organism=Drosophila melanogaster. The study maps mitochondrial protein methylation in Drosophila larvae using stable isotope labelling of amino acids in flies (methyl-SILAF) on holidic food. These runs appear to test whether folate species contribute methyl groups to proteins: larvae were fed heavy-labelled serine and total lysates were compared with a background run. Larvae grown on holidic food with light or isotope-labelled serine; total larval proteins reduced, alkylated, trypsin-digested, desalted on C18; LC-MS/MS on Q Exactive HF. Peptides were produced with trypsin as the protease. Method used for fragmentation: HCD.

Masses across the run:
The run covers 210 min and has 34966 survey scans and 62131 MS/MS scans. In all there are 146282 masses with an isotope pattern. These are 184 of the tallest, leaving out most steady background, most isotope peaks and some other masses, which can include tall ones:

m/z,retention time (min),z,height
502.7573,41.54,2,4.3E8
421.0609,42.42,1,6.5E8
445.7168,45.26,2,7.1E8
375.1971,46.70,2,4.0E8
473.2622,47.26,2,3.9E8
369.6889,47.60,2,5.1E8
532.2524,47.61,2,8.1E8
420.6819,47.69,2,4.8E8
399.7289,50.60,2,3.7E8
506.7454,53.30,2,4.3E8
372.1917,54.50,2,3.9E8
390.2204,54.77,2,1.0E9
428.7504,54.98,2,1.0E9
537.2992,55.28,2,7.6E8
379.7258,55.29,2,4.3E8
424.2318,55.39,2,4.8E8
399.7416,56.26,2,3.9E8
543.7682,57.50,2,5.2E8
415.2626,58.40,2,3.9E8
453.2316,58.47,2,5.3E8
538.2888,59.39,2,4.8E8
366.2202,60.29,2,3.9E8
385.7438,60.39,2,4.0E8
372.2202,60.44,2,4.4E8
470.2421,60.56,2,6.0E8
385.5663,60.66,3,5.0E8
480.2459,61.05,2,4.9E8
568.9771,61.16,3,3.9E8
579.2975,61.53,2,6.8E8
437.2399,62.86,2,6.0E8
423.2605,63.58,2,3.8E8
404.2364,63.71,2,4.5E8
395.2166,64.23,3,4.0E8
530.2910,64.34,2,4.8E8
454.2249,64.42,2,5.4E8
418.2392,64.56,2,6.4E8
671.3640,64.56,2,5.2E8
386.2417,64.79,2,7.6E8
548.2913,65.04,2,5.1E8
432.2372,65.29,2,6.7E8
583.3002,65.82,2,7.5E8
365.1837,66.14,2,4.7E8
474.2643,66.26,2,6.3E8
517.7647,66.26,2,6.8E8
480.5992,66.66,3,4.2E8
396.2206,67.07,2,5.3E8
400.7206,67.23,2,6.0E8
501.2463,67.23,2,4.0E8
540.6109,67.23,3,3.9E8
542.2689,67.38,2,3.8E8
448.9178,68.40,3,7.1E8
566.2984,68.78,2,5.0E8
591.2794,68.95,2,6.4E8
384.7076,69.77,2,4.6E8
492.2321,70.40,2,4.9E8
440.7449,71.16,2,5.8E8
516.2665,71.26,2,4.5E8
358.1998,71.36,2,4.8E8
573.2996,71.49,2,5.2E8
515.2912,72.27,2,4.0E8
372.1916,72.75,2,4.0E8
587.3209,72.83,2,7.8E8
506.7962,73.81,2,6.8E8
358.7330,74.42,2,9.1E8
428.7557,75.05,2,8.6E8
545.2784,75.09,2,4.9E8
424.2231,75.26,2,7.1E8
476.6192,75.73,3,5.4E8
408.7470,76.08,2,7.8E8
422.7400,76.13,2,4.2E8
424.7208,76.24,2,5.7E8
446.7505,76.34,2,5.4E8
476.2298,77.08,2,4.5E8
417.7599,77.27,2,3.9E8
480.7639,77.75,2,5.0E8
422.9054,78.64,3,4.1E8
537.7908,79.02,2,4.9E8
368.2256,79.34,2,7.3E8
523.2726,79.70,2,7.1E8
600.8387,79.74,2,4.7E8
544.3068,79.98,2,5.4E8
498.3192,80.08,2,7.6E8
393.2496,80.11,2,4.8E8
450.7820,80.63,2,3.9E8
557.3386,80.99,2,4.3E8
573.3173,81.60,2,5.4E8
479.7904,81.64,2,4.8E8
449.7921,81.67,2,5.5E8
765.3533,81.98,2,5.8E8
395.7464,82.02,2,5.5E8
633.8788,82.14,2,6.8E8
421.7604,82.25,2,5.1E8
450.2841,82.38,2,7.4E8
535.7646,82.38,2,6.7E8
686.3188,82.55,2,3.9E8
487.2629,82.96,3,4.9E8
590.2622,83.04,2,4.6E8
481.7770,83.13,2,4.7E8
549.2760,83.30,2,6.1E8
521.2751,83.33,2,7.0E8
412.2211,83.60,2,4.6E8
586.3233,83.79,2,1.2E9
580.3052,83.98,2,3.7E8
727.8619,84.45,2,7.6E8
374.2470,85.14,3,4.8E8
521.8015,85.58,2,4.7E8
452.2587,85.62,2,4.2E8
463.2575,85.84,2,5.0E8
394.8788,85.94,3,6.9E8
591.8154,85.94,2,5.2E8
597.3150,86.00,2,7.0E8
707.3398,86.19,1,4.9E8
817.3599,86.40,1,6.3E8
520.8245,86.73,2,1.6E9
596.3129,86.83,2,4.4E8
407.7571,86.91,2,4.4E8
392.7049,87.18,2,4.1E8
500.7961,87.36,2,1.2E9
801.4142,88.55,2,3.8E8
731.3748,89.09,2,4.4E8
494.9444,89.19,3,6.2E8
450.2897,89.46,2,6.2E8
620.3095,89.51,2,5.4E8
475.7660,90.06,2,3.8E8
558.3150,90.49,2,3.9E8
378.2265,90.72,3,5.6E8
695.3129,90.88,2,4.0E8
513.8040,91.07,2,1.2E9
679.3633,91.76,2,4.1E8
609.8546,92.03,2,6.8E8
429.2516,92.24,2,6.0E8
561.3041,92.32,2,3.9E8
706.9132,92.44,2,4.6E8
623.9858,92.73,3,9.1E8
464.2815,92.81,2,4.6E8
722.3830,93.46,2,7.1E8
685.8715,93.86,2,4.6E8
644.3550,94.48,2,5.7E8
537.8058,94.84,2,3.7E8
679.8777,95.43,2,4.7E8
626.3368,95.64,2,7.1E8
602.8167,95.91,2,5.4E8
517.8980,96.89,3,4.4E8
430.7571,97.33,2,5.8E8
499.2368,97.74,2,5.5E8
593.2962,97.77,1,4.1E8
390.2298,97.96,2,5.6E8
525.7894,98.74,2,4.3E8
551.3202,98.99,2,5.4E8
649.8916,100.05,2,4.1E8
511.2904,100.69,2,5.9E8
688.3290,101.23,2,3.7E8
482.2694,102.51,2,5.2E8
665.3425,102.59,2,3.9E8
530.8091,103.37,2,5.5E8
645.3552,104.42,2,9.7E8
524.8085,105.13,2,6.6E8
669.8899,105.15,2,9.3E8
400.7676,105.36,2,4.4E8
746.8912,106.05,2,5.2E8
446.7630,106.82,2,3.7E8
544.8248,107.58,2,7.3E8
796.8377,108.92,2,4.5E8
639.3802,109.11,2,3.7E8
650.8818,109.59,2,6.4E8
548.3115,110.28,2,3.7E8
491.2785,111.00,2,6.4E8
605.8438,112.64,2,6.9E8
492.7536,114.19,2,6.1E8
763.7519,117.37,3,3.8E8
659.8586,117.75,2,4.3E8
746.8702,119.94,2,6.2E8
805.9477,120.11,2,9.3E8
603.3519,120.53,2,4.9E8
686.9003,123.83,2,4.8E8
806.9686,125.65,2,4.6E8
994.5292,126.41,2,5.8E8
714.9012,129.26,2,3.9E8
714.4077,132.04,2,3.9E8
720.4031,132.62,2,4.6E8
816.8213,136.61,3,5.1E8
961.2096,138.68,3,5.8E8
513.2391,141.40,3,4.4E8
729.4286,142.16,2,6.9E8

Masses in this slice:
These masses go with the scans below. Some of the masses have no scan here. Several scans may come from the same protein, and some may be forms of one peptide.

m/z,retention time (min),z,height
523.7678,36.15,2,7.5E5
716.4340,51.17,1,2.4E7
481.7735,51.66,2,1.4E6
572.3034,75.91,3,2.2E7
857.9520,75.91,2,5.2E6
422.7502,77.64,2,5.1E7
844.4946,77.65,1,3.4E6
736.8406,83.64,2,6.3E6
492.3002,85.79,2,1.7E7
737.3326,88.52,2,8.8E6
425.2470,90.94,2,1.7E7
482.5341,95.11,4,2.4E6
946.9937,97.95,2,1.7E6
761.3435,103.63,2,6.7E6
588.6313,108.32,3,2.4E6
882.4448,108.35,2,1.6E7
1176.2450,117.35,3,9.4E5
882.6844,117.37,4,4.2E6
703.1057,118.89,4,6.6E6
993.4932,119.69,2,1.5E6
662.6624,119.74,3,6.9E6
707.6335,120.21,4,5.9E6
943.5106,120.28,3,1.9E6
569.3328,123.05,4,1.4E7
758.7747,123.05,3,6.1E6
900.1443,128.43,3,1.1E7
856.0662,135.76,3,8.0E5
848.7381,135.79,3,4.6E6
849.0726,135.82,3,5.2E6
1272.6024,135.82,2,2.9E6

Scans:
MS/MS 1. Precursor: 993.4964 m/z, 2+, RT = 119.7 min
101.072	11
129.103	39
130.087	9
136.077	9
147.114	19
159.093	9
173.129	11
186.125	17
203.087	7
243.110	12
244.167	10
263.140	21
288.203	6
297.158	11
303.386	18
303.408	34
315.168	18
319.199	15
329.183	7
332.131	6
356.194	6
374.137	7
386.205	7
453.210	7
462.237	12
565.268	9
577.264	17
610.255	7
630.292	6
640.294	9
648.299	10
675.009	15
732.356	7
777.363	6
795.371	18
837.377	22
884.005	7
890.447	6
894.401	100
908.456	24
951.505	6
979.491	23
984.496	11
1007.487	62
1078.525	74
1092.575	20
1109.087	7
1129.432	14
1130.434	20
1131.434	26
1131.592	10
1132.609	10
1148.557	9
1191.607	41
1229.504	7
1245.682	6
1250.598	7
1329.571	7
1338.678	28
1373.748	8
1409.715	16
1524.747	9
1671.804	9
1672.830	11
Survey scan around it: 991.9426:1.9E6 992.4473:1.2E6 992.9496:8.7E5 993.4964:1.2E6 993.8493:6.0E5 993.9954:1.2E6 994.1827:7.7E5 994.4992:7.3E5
First choice: GKEFDAFLAIGGGSAMDTAK (0.90)
Marked peaks:
147.11	y1
319.20	y3
565.27	y5
837.38	y9
894.40	y10
1007.49	y11
1078.53	y12
1191.61	y13
1338.68	y14
1409.72	y15
1524.75	y16
1671.80	y17
186.13	b2
315.17	b3
462.24	b4
577.26	b5
648.30	b6
795.37	b7
908.46	b8
979.49	b9
1092.58	b10
129.10	y1-H2O
130.09	y1-NH3
297.16	b3-H2O
630.29	b6-H2O
777.36	b7-H2O
890.45	b8-H2O
1131.59	b11-H2O
203.09	AM internal

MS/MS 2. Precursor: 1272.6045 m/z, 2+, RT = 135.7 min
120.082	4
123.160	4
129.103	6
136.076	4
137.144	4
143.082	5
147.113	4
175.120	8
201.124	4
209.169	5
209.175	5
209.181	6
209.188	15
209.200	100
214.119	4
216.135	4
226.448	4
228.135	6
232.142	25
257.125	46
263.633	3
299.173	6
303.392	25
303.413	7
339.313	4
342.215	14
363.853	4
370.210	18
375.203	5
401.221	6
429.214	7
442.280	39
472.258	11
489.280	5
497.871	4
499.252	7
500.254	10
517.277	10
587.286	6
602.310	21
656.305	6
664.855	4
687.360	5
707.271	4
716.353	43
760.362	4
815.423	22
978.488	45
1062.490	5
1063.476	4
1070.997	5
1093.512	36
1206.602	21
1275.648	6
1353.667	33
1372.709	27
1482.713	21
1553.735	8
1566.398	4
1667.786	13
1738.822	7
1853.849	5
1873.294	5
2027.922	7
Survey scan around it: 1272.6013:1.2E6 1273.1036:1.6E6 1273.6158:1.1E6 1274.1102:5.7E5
First choice: AANLFSSDANAEFLDYVNC(cam)PIGR (0.99)
Marked peaks:
175.12	y1
232.14	y2
442.28	y4
602.31	y5
716.35	y6
815.42	y7
978.49	y8
1093.51	y9
1206.60	y10
1353.67	y11
1482.71	y12
1553.74	y13
1667.79	y14
1738.82	y15
1853.85	y16
2027.92	y18
143.08	b2
257.13	b3
370.21	b4
517.28	b5
1062.49	b11
500.25	b5-NH3
587.29	b6-NH3
342.22	a4
214.12	VN internal
228.14	NL internal
299.17	ANL internal
375.20	NLF internal
120.08	imm F
136.08	imm Y

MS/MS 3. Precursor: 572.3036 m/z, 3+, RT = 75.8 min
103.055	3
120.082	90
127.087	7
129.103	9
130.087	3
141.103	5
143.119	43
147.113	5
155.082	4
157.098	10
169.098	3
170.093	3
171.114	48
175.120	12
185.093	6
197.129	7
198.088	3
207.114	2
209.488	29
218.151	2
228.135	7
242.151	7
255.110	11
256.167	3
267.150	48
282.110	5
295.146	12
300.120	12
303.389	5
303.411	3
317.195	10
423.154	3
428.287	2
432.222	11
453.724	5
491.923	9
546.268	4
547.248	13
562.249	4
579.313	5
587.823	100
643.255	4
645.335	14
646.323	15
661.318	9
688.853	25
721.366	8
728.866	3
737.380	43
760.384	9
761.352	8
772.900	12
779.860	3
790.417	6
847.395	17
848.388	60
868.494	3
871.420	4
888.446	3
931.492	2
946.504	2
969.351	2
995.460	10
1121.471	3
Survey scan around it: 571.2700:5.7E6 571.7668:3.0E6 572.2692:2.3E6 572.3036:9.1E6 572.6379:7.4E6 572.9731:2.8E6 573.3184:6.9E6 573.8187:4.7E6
First choice: GLAPSDPSLRPTYQGR (0.90)
Marked peaks:
175.12	y1
721.37	y6
587.82	y10(2+)
645.34	y11(2+)
688.85	y12(2+)
737.38	y13(2+)
491.92	y13(3+)
772.90	y14(2+)
171.11	b2
242.15	b3
579.31	y10-NH3(2+)
728.87	y13-NH3(2+)
143.12	a2
282.11	PSD-H2O internal
300.12	PSD internal
Probable second peptide in the scan: FFSDVNDAAR, 2+, precursor 571.27. Ions: b2 295.15, y3 317.20, y4 432.22, y5 546.27, y8 847.40

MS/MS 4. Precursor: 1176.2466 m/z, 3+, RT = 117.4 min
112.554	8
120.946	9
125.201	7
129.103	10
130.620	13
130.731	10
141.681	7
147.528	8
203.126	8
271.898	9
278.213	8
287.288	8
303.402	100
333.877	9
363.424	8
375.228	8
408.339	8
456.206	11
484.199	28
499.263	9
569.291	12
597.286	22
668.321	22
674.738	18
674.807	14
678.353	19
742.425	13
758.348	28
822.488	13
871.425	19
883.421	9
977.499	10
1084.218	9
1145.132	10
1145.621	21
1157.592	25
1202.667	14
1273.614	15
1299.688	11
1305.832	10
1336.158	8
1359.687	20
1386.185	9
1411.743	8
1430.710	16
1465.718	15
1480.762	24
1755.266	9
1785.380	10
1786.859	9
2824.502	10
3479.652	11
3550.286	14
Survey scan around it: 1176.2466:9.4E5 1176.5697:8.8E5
First choice: SQMHLASTMAGVGFGNAGVHLC(cam)HGLSYPISGNVR picked at isotope +1 (0.45) / SQMHLASTMAGVGFGN(deam)AGVHLC(cam)HGLSYPISGNVR (0.10) / anything else (0.45)
Marked peaks, assuming the first:
742.43	y7
1299.69	y12
1386.19	y27(2+)
484.20	b4
597.29	b5
668.32	b6
456.21	a4
569.29	a5

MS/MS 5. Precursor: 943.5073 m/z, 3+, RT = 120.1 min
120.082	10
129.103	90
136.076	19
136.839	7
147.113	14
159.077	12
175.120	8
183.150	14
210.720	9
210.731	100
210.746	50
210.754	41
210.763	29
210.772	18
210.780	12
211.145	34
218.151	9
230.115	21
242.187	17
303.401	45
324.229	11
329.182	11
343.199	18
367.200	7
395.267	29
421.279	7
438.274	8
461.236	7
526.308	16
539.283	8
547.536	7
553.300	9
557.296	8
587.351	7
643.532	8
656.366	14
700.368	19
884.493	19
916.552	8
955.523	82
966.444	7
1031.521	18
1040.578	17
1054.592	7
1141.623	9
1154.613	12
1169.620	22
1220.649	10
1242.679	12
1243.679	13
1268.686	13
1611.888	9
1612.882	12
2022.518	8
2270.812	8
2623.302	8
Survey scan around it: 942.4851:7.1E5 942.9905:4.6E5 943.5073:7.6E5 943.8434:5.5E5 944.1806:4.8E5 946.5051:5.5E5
First choice: LKPLIAMPTTSGTGSETTGVAIFDYKK picked at isotope +2 (0.90)
Marked peaks:
147.11	y1
438.27	y3
553.30	y4
700.37	y5
884.49	y7
1040.58	y9
1141.62	y10
1242.68	y11
242.19	b2
656.37	b13(2+)
129.10	y1-H2O
218.15	b4-NH3(2+)
120.08	imm F
136.08	imm Y
1243.68	y11 M+1

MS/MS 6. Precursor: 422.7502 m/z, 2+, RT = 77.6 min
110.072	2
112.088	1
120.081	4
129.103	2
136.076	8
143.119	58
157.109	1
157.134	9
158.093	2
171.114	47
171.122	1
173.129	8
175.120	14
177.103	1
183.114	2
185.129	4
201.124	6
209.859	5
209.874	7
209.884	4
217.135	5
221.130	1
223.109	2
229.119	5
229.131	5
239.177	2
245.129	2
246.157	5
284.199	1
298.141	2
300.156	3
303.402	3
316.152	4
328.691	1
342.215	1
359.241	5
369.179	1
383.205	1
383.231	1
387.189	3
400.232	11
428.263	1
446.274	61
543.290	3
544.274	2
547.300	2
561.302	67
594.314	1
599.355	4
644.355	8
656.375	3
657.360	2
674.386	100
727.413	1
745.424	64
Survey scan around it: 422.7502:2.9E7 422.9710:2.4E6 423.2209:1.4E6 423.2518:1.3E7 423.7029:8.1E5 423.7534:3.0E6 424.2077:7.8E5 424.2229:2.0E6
First choice: VALDSLAR (0.99)
Marked peaks:
175.12	y1
246.16	y2
359.24	y3
446.27	y4
561.30	y5
674.39	y6
745.42	y7
171.11	b2
284.20	b3
157.11	y1-H2O
158.09	y1-NH3
229.13	y2-NH3
342.22	y3-NH3
428.26	y4-H2O
543.29	y5-H2O
544.27	y5-NH3
656.38	y6-H2O
657.36	y6-NH3
328.69	y6-H2O(2+)
727.41	y7-H2O
143.12	a2
157.13	AL-CO internal
173.13	SL-CO internal
183.11	SL-H2O internal
185.13	AL internal
201.12	SL internal
229.12	LD internal
298.14	LDS-H2O internal
300.16	ALD internal
316.15	LDS internal
387.19	ALDS internal
112.09	imm R-NH3

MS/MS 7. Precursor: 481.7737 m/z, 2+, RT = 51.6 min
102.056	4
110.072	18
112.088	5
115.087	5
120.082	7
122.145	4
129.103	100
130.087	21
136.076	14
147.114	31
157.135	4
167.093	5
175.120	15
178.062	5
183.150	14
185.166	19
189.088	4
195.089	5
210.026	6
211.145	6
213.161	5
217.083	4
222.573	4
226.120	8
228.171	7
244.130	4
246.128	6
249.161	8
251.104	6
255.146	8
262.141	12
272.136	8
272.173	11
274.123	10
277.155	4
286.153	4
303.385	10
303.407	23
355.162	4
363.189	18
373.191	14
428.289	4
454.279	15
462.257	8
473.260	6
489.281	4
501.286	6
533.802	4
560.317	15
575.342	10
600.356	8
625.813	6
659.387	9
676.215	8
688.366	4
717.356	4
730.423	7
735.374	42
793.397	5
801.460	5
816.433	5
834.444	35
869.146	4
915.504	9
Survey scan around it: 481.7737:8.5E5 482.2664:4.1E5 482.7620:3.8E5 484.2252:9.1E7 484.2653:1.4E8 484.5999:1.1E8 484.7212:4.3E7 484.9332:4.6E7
First choice: KVC(cam)LVTDK (0.99)
Marked peaks:
147.11	y1
262.14	y2
363.19	y3
462.26	y4
575.34	y5
735.37	y6
834.44	y7
228.17	b2
501.29	b4
600.36	b5
816.43	b7
129.10	y1-H2O
130.09	y1-NH3
244.13	y2-H2O
211.15	b2-NH3
473.26	p-NH3(2+)
373.19	VC(cam)L internal

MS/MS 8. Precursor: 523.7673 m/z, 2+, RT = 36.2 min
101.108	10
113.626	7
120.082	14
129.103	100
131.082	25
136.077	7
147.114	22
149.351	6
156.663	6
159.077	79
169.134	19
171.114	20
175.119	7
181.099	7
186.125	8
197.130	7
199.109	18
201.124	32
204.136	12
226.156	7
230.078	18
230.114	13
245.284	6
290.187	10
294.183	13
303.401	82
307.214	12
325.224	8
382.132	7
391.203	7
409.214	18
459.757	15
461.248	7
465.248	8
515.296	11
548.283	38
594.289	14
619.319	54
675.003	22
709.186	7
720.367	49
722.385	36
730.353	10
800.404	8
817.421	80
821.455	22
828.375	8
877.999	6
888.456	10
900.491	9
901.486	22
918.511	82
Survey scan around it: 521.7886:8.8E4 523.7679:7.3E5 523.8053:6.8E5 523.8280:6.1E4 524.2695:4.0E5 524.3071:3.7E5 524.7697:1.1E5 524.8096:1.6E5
First choice: SAAPTASQTGR (0.99)
Marked peaks:
175.12	y1
461.25	y4
548.28	y5
619.32	y6
720.37	y7
817.42	y8
409.21	y8(2+)
888.46	y9
159.08	b2
230.11	b3
131.08	a2

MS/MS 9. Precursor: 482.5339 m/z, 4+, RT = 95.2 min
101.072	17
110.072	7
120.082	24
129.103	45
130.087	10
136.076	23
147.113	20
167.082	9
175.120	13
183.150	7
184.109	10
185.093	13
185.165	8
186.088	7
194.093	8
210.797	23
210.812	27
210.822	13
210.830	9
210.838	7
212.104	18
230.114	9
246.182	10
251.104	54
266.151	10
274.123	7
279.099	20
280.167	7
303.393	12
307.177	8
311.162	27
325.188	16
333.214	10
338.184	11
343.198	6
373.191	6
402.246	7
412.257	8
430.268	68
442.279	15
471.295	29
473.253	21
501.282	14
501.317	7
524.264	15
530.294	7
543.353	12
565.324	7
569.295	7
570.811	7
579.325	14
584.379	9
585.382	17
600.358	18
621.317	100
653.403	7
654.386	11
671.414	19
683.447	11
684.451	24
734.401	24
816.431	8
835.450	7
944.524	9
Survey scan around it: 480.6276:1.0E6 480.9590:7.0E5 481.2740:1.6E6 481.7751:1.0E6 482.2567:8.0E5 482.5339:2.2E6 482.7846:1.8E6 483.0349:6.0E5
Compared with scan 7, this peptide measures about 964.57 Da heavier. The peaks in common include that scan's b4, b5, b7 and y1.
First choice: KVC(cam)LVTDKNVVQLPSVK (0.99)
Marked peaks:
147.11	y1
246.18	y2
333.21	y3
430.27	y4
543.35	y5
671.41	y6
501.28	b4
600.36	b5
816.43	b7
944.52	b8
579.33	b10(2+)
129.10	y1-H2O
130.09	y1-NH3
412.26	y4-H2O
653.40	y6-H2O
654.39	y6-NH3
570.81	b10-NH3(2+)
373.19	VC(cam)L internal
101.07	imm Q

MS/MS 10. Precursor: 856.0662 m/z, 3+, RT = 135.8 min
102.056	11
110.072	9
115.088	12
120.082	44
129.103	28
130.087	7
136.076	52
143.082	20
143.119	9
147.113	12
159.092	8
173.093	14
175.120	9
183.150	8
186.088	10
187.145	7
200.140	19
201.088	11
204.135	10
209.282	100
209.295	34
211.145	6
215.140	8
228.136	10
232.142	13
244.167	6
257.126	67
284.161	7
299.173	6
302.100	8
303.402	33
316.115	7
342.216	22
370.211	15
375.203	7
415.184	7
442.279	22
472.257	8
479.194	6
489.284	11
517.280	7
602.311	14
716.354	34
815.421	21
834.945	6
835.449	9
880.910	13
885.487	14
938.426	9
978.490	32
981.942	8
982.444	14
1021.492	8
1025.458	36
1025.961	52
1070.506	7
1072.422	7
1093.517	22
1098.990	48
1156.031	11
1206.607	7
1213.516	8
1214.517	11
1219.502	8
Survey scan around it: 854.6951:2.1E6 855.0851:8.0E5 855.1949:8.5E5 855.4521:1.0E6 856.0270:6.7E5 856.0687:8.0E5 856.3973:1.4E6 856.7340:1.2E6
Against scan 2, this peptide measures about 21.98 Da heavier. Shared peaks include scan 2's y2, y4, y5, y6, y7, y8, y9 and y10.
First choice: AANLFSSDANAEFLDYVNC(cam)PIGR, carrying a sodium ion in place of a proton (+21.982 Da) at an undetermined site (0.90)
Marked peaks:
175.12	y1
232.14	y2
442.28	y4
602.31	y5
716.35	y6
815.42	y7
978.49	y8
1093.52	y9
1206.61	y10
880.91	y15(2+)
938.43	y16(2+)
981.94	y17(2+)
1025.46	y18(2+)
1098.99	y19(2+)
143.08	b2
257.13	b3
370.21	b4
517.28	b5
1213.52	b12
115.09	a2
342.22	a4
489.28	a5
183.15	PI-CO internal
186.09	AN internal
200.14	NL-CO internal
211.15	PI internal
228.14	NL internal
299.17	ANL internal
375.20	NLF internal
120.08	imm F
136.08	imm Y
982.44	y17(2+) M+1
1025.96	y18(2+) M+1
1214.52	b12 M+1

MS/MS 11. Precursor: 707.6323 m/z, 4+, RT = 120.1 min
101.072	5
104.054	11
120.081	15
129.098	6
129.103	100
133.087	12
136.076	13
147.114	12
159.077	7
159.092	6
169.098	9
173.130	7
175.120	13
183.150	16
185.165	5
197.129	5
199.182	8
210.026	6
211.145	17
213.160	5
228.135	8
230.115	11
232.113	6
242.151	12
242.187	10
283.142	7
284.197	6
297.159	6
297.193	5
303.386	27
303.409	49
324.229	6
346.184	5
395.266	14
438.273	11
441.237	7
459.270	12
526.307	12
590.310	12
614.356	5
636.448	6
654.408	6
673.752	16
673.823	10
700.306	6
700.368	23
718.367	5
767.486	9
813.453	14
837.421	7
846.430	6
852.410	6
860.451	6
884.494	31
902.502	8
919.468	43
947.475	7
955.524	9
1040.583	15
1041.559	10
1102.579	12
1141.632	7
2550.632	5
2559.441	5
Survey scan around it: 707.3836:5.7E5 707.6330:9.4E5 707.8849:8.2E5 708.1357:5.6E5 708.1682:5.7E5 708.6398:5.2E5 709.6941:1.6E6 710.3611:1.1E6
First choice: LKPLIAMPTTSGTGSETTGVAIFDYKK picked at isotope +1 (0.90)
Marked peaks:
147.11	y1
438.27	y3
700.37	y5
813.45	y6
884.49	y7
1040.58	y9
1141.63	y10
837.42	y16(2+)
242.19	b2
636.45	b6
767.49	b7
129.10	y1-H2O
228.14	GVA internal
284.20	VAI internal
324.23	PLI internal
395.27	PLIA internal
526.31	PLIAM internal
104.05	imm M
120.08	imm F
136.08	imm Y

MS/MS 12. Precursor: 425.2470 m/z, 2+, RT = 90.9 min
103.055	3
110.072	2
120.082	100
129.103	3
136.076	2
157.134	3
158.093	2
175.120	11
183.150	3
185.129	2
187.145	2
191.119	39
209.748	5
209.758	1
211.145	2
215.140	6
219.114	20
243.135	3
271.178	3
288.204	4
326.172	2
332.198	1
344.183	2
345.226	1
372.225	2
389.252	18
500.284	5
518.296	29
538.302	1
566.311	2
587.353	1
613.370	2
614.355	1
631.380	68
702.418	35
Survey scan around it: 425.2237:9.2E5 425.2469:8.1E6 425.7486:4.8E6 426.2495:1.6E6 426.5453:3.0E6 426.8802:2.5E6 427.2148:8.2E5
First choice: FALETIR (0.99)
Marked peaks:
175.12	y1
288.20	y2
389.25	y3
518.30	y4
631.38	y5
702.42	y6
219.11	b2
332.20	b3
158.09	y1-NH3
271.18	y2-NH3
372.23	y3-NH3
500.28	y4-H2O
613.37	y5-H2O
614.36	y5-NH3
191.12	a2
157.13	AL-CO internal
185.13	AL internal
187.15	TI-CO internal
215.14	TI internal
243.14	LE internal
326.17	LET-H2O internal
344.18	LET internal
120.08	imm F

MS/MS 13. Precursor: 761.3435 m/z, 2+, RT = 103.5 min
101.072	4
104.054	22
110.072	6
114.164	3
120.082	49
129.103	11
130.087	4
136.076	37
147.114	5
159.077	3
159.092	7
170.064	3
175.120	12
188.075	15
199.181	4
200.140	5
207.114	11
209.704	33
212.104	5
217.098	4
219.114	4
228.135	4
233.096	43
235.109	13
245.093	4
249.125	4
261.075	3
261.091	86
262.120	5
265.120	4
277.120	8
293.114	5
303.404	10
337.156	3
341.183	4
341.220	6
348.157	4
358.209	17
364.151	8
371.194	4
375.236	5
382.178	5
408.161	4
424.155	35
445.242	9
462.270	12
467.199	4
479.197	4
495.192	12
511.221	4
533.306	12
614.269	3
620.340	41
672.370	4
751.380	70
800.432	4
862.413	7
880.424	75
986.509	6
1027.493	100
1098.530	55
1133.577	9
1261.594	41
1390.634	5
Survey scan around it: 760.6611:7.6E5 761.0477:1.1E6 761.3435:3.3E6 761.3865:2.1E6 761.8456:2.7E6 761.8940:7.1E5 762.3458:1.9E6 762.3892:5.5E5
First choice: MEYAFEMSASTVR (0.99)
Marked peaks:
175.12	y1
375.24	y3
462.27	y4
533.31	y5
620.34	y6
751.38	y7
880.42	y8
1027.49	y9
1098.53	y10
1261.59	y11
1390.63	y12
261.09	b2
424.16	b3
495.19	b4
358.21	y3-NH3
445.24	y4-NH3
862.41	y8-H2O
233.10	a2
467.20	a4
159.08	SA internal
207.11	YA-CO internal
219.11	AF internal
235.11	YA internal
249.13	FE-CO internal
265.12	EY-CO internal
277.12	FE internal
293.11	EY internal
348.16	AFE internal
364.15	EYA internal
382.18	YAF internal
408.16	FEM internal
479.20	AFEM internal
511.22	EYAF internal
104.05	imm M
120.08	imm F
136.08	imm Y
Probable second peptide in the scan: FNGGGHINHTIFWQNLSPNK, 3+, precursor 761.05. Ions: y1 147.11, b2 262.12, y6 672.37, y7 800.43, y8 986.51, y9 1133.58

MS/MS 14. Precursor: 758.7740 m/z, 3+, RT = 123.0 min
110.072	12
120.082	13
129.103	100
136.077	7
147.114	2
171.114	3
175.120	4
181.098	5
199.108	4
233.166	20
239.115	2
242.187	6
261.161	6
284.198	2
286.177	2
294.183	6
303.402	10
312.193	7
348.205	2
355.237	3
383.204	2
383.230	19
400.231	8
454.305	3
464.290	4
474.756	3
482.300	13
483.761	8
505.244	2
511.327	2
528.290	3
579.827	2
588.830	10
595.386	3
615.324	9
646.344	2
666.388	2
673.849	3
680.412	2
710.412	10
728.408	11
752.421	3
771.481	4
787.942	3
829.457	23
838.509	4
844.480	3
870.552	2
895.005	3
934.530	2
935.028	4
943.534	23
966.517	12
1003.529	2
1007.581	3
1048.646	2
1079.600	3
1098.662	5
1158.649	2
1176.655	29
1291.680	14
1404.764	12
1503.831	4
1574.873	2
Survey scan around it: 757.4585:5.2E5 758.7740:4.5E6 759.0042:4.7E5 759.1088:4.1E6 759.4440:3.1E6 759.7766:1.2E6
First choice: FLKPTLAVIDPLHTLSQPQR (0.99)
Marked peaks:
175.12	y1
400.23	y3
528.29	y4
615.32	y5
728.41	y6
829.46	y7
966.52	y8
483.76	y8(2+)
1079.60	y9
1176.66	y10
588.83	y10(2+)
1291.68	y11
646.34	y11(2+)
1404.76	y12
1503.83	y13
752.42	y13(2+)
1574.87	y14
787.94	y14(2+)
844.48	y15(2+)
895.01	y16(2+)
943.53	y17(2+)
1007.58	y18(2+)
261.16	b2
294.18	b5(2+)
771.48	b7
870.55	b8
1098.66	b10
383.20	y3-NH3
474.76	y8-H2O(2+)
1158.65	y10-H2O
579.83	y10-H2O(2+)
934.53	y17-H2O(2+)
935.03	y17-NH3(2+)
233.17	a2
171.11	AV internal
181.10	PT-H2O internal
199.11	PT internal
239.12	HT internal
242.19	LK internal
284.20	LAV internal
286.18	TLA internal
312.19	PTL internal
348.21	PLH internal
383.23	PTLA internal
482.30	PTLAV internal
595.39	PTLAVI internal
110.07	imm H
120.08	imm F

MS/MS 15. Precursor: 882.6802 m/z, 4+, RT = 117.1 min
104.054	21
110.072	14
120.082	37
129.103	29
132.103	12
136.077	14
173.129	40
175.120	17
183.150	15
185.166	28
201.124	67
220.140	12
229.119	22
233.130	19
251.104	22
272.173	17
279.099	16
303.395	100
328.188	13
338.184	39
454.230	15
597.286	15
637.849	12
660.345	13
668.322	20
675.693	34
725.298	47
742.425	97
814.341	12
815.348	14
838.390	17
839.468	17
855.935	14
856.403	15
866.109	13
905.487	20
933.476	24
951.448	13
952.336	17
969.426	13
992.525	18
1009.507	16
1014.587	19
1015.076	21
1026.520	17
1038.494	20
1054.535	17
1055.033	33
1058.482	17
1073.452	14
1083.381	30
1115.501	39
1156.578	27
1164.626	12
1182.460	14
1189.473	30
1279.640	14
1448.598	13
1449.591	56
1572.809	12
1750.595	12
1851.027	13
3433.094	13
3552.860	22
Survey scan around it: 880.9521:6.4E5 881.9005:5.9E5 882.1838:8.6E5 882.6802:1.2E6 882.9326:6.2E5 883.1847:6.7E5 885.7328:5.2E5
First choice: SQMHLASTMAGVGFGNAGVHLC(cam)HGLSYPISGNVR picked at isotope +2 (0.55) / SQMHLASTMAGVGFGN(deam)AGVHLC(cam)HGLSYPISGNVR picked at isotope +1 (0.30)
Marked peaks, assuming the first:
175.12	y1
742.43	y7
905.49	y8
992.53	y9
1572.81	y14
933.48	y17(2+)
1054.54	y20(2+)
1156.58	y22(2+)
597.29	b5
668.32	b6
856.40	b8
1058.48	b10
1115.50	b11
838.39	b8-H2O
969.43	b9-H2O
104.05	imm M
110.07	imm H
120.08	imm F
136.08	imm Y
1055.03	y20(2+) M+1

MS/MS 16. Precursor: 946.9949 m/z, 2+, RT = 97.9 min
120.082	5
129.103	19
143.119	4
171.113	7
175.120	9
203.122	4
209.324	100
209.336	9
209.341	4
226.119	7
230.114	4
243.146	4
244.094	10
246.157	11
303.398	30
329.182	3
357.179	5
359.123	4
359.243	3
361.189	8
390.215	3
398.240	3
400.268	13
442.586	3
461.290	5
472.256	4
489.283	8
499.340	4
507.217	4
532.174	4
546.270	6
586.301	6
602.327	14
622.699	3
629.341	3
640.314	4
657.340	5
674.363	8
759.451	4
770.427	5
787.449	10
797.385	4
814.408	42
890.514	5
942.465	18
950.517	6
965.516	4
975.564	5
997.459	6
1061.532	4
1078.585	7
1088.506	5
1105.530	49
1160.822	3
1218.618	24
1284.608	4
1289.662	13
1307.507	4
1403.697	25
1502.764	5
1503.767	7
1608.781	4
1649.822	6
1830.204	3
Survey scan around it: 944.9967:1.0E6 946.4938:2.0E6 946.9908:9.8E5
First choice: KNFVNAIYQPDNLEAR picked at isotope +1 (0.99)
Marked peaks:
175.12	y1
246.16	y2
602.33	y5
814.41	y7
942.47	y8
1105.53	y9
1218.62	y10
1289.66	y11
1403.70	y12
1502.76	y13
1649.82	y14
243.15	b2
390.22	b3
489.28	b4
674.36	b6
787.45	b7
950.52	b8
797.39	y7-NH3
1088.51	y9-NH3
226.12	b2-NH3
472.26	b4-NH3
586.30	b5-NH3
657.34	b6-NH3
770.43	b7-NH3
461.29	a4
759.45	a7
357.18	NLE internal
361.19	NFV internal
398.24	VNAI internal
120.08	imm F
1503.77	y13 M+1

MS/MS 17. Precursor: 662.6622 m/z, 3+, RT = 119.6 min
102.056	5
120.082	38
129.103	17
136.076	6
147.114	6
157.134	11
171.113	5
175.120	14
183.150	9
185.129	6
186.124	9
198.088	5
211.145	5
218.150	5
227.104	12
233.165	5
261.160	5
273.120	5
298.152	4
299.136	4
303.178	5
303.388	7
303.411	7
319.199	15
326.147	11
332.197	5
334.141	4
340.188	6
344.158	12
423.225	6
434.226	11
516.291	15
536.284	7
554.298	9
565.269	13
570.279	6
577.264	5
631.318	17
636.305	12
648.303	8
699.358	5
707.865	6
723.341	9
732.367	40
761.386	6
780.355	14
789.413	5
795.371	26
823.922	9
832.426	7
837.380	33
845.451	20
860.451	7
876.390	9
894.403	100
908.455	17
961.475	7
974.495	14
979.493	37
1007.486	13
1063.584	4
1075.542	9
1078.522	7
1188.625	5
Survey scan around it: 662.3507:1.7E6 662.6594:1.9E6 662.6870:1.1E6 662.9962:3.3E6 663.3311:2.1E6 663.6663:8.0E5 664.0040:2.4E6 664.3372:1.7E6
Same neutral mass as scan 1, in a different charge state and at about the same time. Recurring here: scan 1's b9, y1, y3, y5, y9, y10, y11 and y12.
First choice: GKEFDAFLAIGGGSAMDTAK (0.99)
Marked peaks:
147.11	y1
218.15	y2
319.20	y3
434.23	y4
565.27	y5
636.31	y6
723.34	y7
780.36	y8
837.38	y9
894.40	y10
1007.49	y11
1078.52	y12
186.12	b2
577.26	b5
648.30	b6
795.37	b7
908.46	b8
979.49	b9
129.10	y1-H2O
876.39	y10-H2O
961.48	b9-H2O
1075.54	b10-NH3
157.13	LA-CO internal
171.11	IG internal
185.13	LA internal
233.17	FL-CO internal
261.16	FL internal
273.12	GGSA internal
332.20	AFL internal
334.14	FDA internal
102.06	imm E
120.08	imm F

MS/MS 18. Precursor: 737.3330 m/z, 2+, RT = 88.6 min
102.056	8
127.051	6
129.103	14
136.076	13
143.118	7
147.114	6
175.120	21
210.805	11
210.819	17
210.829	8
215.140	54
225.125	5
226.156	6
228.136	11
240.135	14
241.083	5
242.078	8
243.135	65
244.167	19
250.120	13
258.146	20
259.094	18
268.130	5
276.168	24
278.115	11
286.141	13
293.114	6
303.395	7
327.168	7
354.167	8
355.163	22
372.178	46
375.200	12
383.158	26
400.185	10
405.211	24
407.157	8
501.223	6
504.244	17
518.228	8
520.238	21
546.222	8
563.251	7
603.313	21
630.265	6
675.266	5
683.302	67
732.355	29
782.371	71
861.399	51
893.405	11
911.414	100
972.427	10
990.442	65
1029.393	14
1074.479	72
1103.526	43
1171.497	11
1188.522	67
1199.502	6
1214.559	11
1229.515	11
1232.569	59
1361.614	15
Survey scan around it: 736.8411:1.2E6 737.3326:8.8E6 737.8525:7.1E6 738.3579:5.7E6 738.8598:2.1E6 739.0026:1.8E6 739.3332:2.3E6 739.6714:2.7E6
First choice: N(deam)GINYEVYDETR (0.90)
Marked peaks:
175.12	y1
276.17	y2
405.21	y3
520.24	y4
683.30	y5
782.37	y6
911.41	y7
1074.48	y8
1188.52	y9
286.14	b3
400.19	b4
563.25	b5
893.41	y7-H2O
1171.50	y9-NH3
268.13	b3-H2O
383.16	b4-NH3
546.22	b5-NH3
675.27	b6-NH3
258.15	a3
228.14	IN internal
250.12	NY-CO internal
278.12	NY internal
293.11	YE internal
407.16	NYE internal
102.06	imm E
136.08	imm Y

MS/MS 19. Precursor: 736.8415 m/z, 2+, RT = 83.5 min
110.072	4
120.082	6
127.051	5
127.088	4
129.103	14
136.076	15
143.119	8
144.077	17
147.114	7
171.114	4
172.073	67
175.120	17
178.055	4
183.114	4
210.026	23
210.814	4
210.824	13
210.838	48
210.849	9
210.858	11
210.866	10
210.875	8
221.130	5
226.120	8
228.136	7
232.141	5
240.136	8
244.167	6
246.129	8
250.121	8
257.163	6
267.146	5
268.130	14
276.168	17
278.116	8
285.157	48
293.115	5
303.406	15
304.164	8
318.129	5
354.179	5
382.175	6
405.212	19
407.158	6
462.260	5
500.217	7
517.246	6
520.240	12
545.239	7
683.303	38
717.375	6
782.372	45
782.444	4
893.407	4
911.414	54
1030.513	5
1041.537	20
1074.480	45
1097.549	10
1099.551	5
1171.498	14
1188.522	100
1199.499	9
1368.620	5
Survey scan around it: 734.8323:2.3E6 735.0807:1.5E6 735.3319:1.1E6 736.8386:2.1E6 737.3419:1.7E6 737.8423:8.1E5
Against scan 18, the neutral mass is about 0.98 Da lighter. Recurring here: scan 18's y2, y3, y4, y5, y6, y7, y8 and y9. Moved by the same mass: that scan's b3 to 285.16.
First choice: NGINYEVYDETR (0.99)
Marked peaks:
175.12	y1
276.17	y2
405.21	y3
520.24	y4
683.30	y5
782.37	y6
911.41	y7
1074.48	y8
1188.52	y9
172.07	b2
285.16	b3
893.41	y7-H2O
1171.50	y9-NH3
267.15	b3-H2O
268.13	b3-NH3
382.18	b4-NH3
545.24	b5-NH3
144.08	a2
257.16	a3
143.12	GI-CO internal
171.11	GI internal
228.14	IN internal
250.12	NY-CO internal
278.12	NY internal
293.12	YE internal
407.16	NYE internal
136.08	imm Y

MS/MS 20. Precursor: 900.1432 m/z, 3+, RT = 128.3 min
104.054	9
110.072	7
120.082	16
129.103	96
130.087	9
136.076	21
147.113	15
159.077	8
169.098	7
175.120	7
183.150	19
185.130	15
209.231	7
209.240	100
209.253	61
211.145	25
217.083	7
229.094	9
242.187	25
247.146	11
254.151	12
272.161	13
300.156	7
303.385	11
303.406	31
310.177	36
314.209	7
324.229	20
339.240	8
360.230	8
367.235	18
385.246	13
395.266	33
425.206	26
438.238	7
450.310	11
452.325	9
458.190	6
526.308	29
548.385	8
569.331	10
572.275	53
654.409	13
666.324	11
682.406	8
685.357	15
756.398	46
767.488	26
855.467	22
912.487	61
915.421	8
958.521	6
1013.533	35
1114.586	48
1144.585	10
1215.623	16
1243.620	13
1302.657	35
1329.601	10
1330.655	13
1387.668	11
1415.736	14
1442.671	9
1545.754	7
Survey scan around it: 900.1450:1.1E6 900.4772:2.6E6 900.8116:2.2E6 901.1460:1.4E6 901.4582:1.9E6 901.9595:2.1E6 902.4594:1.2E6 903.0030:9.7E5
First choice: LKPLIAMPTTSGTGSETTGVAIFDYK (0.99)
Marked peaks:
147.11	y1
310.18	y2
425.21	y3
572.28	y4
685.36	y5
756.40	y6
855.47	y7
912.49	y8
1013.53	y9
1114.59	y10
1243.62	y11
1330.66	y12
1387.67	y13
1545.75	y15
242.19	b2
339.24	b3
452.33	b4
767.49	b7
129.10	y1-H2O
130.09	y1-NH3
548.39	b5-NH3
159.08	GT internal
183.15	PL-CO internal
185.13	IA internal
211.15	PL internal
217.08	SE internal
300.16	PTT internal
324.23	PLI internal
395.27	PLIA internal
526.31	PLIAM internal
104.05	imm M
120.08	imm F
136.08	imm Y

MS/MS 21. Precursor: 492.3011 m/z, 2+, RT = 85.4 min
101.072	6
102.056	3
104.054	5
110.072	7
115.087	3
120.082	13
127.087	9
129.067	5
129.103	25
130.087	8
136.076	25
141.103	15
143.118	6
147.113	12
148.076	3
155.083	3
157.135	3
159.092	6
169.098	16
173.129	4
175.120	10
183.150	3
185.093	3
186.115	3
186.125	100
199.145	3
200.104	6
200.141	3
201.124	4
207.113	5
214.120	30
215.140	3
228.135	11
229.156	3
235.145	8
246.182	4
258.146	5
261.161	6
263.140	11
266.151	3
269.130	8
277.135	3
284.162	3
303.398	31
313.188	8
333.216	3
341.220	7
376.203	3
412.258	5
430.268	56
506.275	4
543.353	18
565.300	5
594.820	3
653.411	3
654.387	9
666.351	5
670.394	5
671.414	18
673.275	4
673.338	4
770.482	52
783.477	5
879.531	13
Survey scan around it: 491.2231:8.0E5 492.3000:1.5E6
Relative to scan 9, this peptide measures about 943.52 Da lighter. The peaks in common include that scan's y1, y2, y3, y4, y5 and y6.
First choice: NVVQLPSVK (0.99)
Marked peaks:
147.11	y1
246.18	y2
333.22	y3
430.27	y4
543.35	y5
671.41	y6
770.48	y7
214.12	b2
313.19	b3
129.10	y1-H2O
130.09	y1-NH3
229.16	y2-NH3
412.26	y4-H2O
654.39	y6-NH3
186.13	a2
185.09	PS internal
199.15	VV internal
200.14	VQ-CO internal
228.14	VQ internal
266.15	PSV-H2O internal
284.16	PSV internal
341.22	VQL internal
101.07	imm Q

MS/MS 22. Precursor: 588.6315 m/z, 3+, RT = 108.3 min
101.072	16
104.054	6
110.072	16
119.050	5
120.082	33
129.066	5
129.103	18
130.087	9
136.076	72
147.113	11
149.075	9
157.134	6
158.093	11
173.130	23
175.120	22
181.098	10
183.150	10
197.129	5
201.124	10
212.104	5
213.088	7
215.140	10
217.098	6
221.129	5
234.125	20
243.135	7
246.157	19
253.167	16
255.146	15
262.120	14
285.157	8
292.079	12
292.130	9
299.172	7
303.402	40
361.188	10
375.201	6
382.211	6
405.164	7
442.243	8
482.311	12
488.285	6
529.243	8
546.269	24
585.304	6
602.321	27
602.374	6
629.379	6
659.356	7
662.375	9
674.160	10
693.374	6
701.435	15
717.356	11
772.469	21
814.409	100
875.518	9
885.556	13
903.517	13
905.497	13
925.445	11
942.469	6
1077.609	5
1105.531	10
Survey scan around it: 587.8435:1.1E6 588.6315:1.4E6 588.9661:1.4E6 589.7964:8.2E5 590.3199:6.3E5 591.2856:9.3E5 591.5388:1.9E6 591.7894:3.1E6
First choice: NFVNAIYQPDNLEAR (0.99)
Marked peaks:
175.12	y1
246.16	y2
375.20	y3
488.29	y4
717.36	y6
814.41	y7
942.47	y8
1105.53	y9
262.12	b2
361.19	b3
546.27	b5
659.36	b6
158.09	y1-NH3
585.30	y5-NH3
925.45	y8-NH3
529.24	b5-NH3
234.13	a2
213.09	PD internal
215.14	LE-CO internal
243.14	LE internal
285.16	VNA internal
292.13	YQ internal
299.17	NAI internal
101.07	imm Q
120.08	imm F
136.08	imm Y
Probable second peptide in the scan: LREFFPLPR, 2+, precursor 587.84. Ions: y4 482.31, y5 629.38, b5 693.37, b7 903.52, y7 905.50

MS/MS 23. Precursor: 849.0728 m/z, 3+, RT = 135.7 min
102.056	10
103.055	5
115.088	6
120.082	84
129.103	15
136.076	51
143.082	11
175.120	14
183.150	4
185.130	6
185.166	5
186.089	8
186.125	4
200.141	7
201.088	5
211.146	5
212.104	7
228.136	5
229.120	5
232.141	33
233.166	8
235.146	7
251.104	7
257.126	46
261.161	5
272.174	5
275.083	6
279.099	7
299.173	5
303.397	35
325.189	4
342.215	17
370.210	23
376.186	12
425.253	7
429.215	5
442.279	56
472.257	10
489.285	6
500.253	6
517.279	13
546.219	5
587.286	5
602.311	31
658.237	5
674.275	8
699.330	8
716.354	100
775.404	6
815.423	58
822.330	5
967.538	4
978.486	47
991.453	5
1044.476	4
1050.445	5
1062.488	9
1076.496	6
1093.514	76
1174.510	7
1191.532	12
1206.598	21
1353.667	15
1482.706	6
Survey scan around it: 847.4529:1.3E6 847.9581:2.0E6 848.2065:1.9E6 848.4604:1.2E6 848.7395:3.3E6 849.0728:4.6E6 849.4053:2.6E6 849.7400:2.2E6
First choice: AANLFSSDANAEFLDYVNC(cam)PIGR picked at isotope +1 (0.99)
Marked peaks:
175.12	y1
232.14	y2
442.28	y4
602.31	y5
716.35	y6
815.42	y7
978.49	y8
1093.51	y9
1206.60	y10
1353.67	y11
1482.71	y12
143.08	b2
257.13	b3
370.21	b4
517.28	b5
991.45	b10
1062.49	b11
1191.53	b12
425.25	y4-NH3
699.33	y6-NH3
1076.50	y9-NH3
500.25	b5-NH3
587.29	b6-NH3
1044.48	b11-H2O
1174.51	b12-NH3
115.09	a2
342.22	a4
489.29	a5
183.15	PI-CO internal
186.09	AN internal
200.14	NL-CO internal
201.09	AE internal
211.15	PI internal
228.14	NL internal
229.12	LD internal
233.17	LF-CO internal
251.10	DY-CO internal
261.16	LF internal
275.08	NC(cam) internal
279.10	DY internal
299.17	ANL internal
376.19	FLD internal
102.06	imm E
120.08	imm F
136.08	imm Y

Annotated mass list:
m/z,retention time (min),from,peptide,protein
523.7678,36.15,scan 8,SAAPTASQTGR,T3dh
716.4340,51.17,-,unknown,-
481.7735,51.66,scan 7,KVC(cam)LVTDK,T3dh
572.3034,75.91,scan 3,GLAPSDPSLRPTYQGR,T3dh
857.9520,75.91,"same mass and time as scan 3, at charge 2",GLAPSDPSLRPTYQGR,T3dh
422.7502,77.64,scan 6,VALDSLAR,T3dh
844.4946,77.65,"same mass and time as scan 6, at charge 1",VALDSLAR,T3dh
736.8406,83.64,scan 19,NGINYEVYDETR,T3dh
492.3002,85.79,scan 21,NVVQLPSVK,T3dh
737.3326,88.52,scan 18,N(deam)GINYEVYDETR,T3dh
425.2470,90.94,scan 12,FALETIR,T3dh
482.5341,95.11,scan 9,KVC(cam)LVTDKNVVQLPSVK,T3dh
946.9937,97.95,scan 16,KNFVNAIYQPDNLEAR picked at isotope +1,T3dh
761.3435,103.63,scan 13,MEYAFEMSASTVR,T3dh
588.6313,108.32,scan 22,NFVNAIYQPDNLEAR,T3dh
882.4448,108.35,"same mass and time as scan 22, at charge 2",NFVNAIYQPDNLEAR,T3dh
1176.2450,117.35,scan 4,SQMHLASTMAGVGFGNAGVHLC(cam)HGLSYPISGNVR picked at isotope +1 (only a guess),"T3dh, if the peptide is right"
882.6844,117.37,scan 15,SQMHLASTMAGVGFGNAGVHLC(cam)HGLSYPISGNVR picked at isotope +2 (uncertain),T3dh
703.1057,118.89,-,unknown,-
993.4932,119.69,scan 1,GKEFDAFLAIGGGSAMDTAK,T3dh
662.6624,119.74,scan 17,GKEFDAFLAIGGGSAMDTAK,T3dh
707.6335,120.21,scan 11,LKPLIAMPTTSGTGSETTGVAIFDYKK picked at isotope +1,T3dh
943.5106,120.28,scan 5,LKPLIAMPTTSGTGSETTGVAIFDYKK picked at isotope +2,T3dh
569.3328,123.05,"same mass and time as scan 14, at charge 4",FLKPTLAVIDPLHTLSQPQR,T3dh
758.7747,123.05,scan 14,FLKPTLAVIDPLHTLSQPQR,T3dh
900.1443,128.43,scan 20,LKPLIAMPTTSGTGSETTGVAIFDYK,T3dh
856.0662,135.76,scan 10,"AANLFSSDANAEFLDYVNC(cam)PIGR, carrying a sodium ion in place of a proton (+21.982 Da) at an undetermined site",T3dh
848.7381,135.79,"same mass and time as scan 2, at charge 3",AANLFSSDANAEFLDYVNC(cam)PIGR,T3dh
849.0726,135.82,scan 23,AANLFSSDANAEFLDYVNC(cam)PIGR picked at isotope +1,T3dh
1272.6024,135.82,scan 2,AANLFSSDANAEFLDYVNC(cam)PIGR,T3dh

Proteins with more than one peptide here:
- Scans 1, 2, 3, 5, 6, 7, 8, 9, 10, 11, 12, 13, 14, 15, 16, 17, 18, 19, 20, 21, 22 and 23: 17 peptides of Probable hydroxyacid-oxoacid transhydrogenase, mitochondrial (T3dh, Q9W265). These scans cover residues 29-52, 72-108, 125-167, 175-201, 212-231, 257-272 and 282-338 of its 464 residues. Scan 4 may belong here too.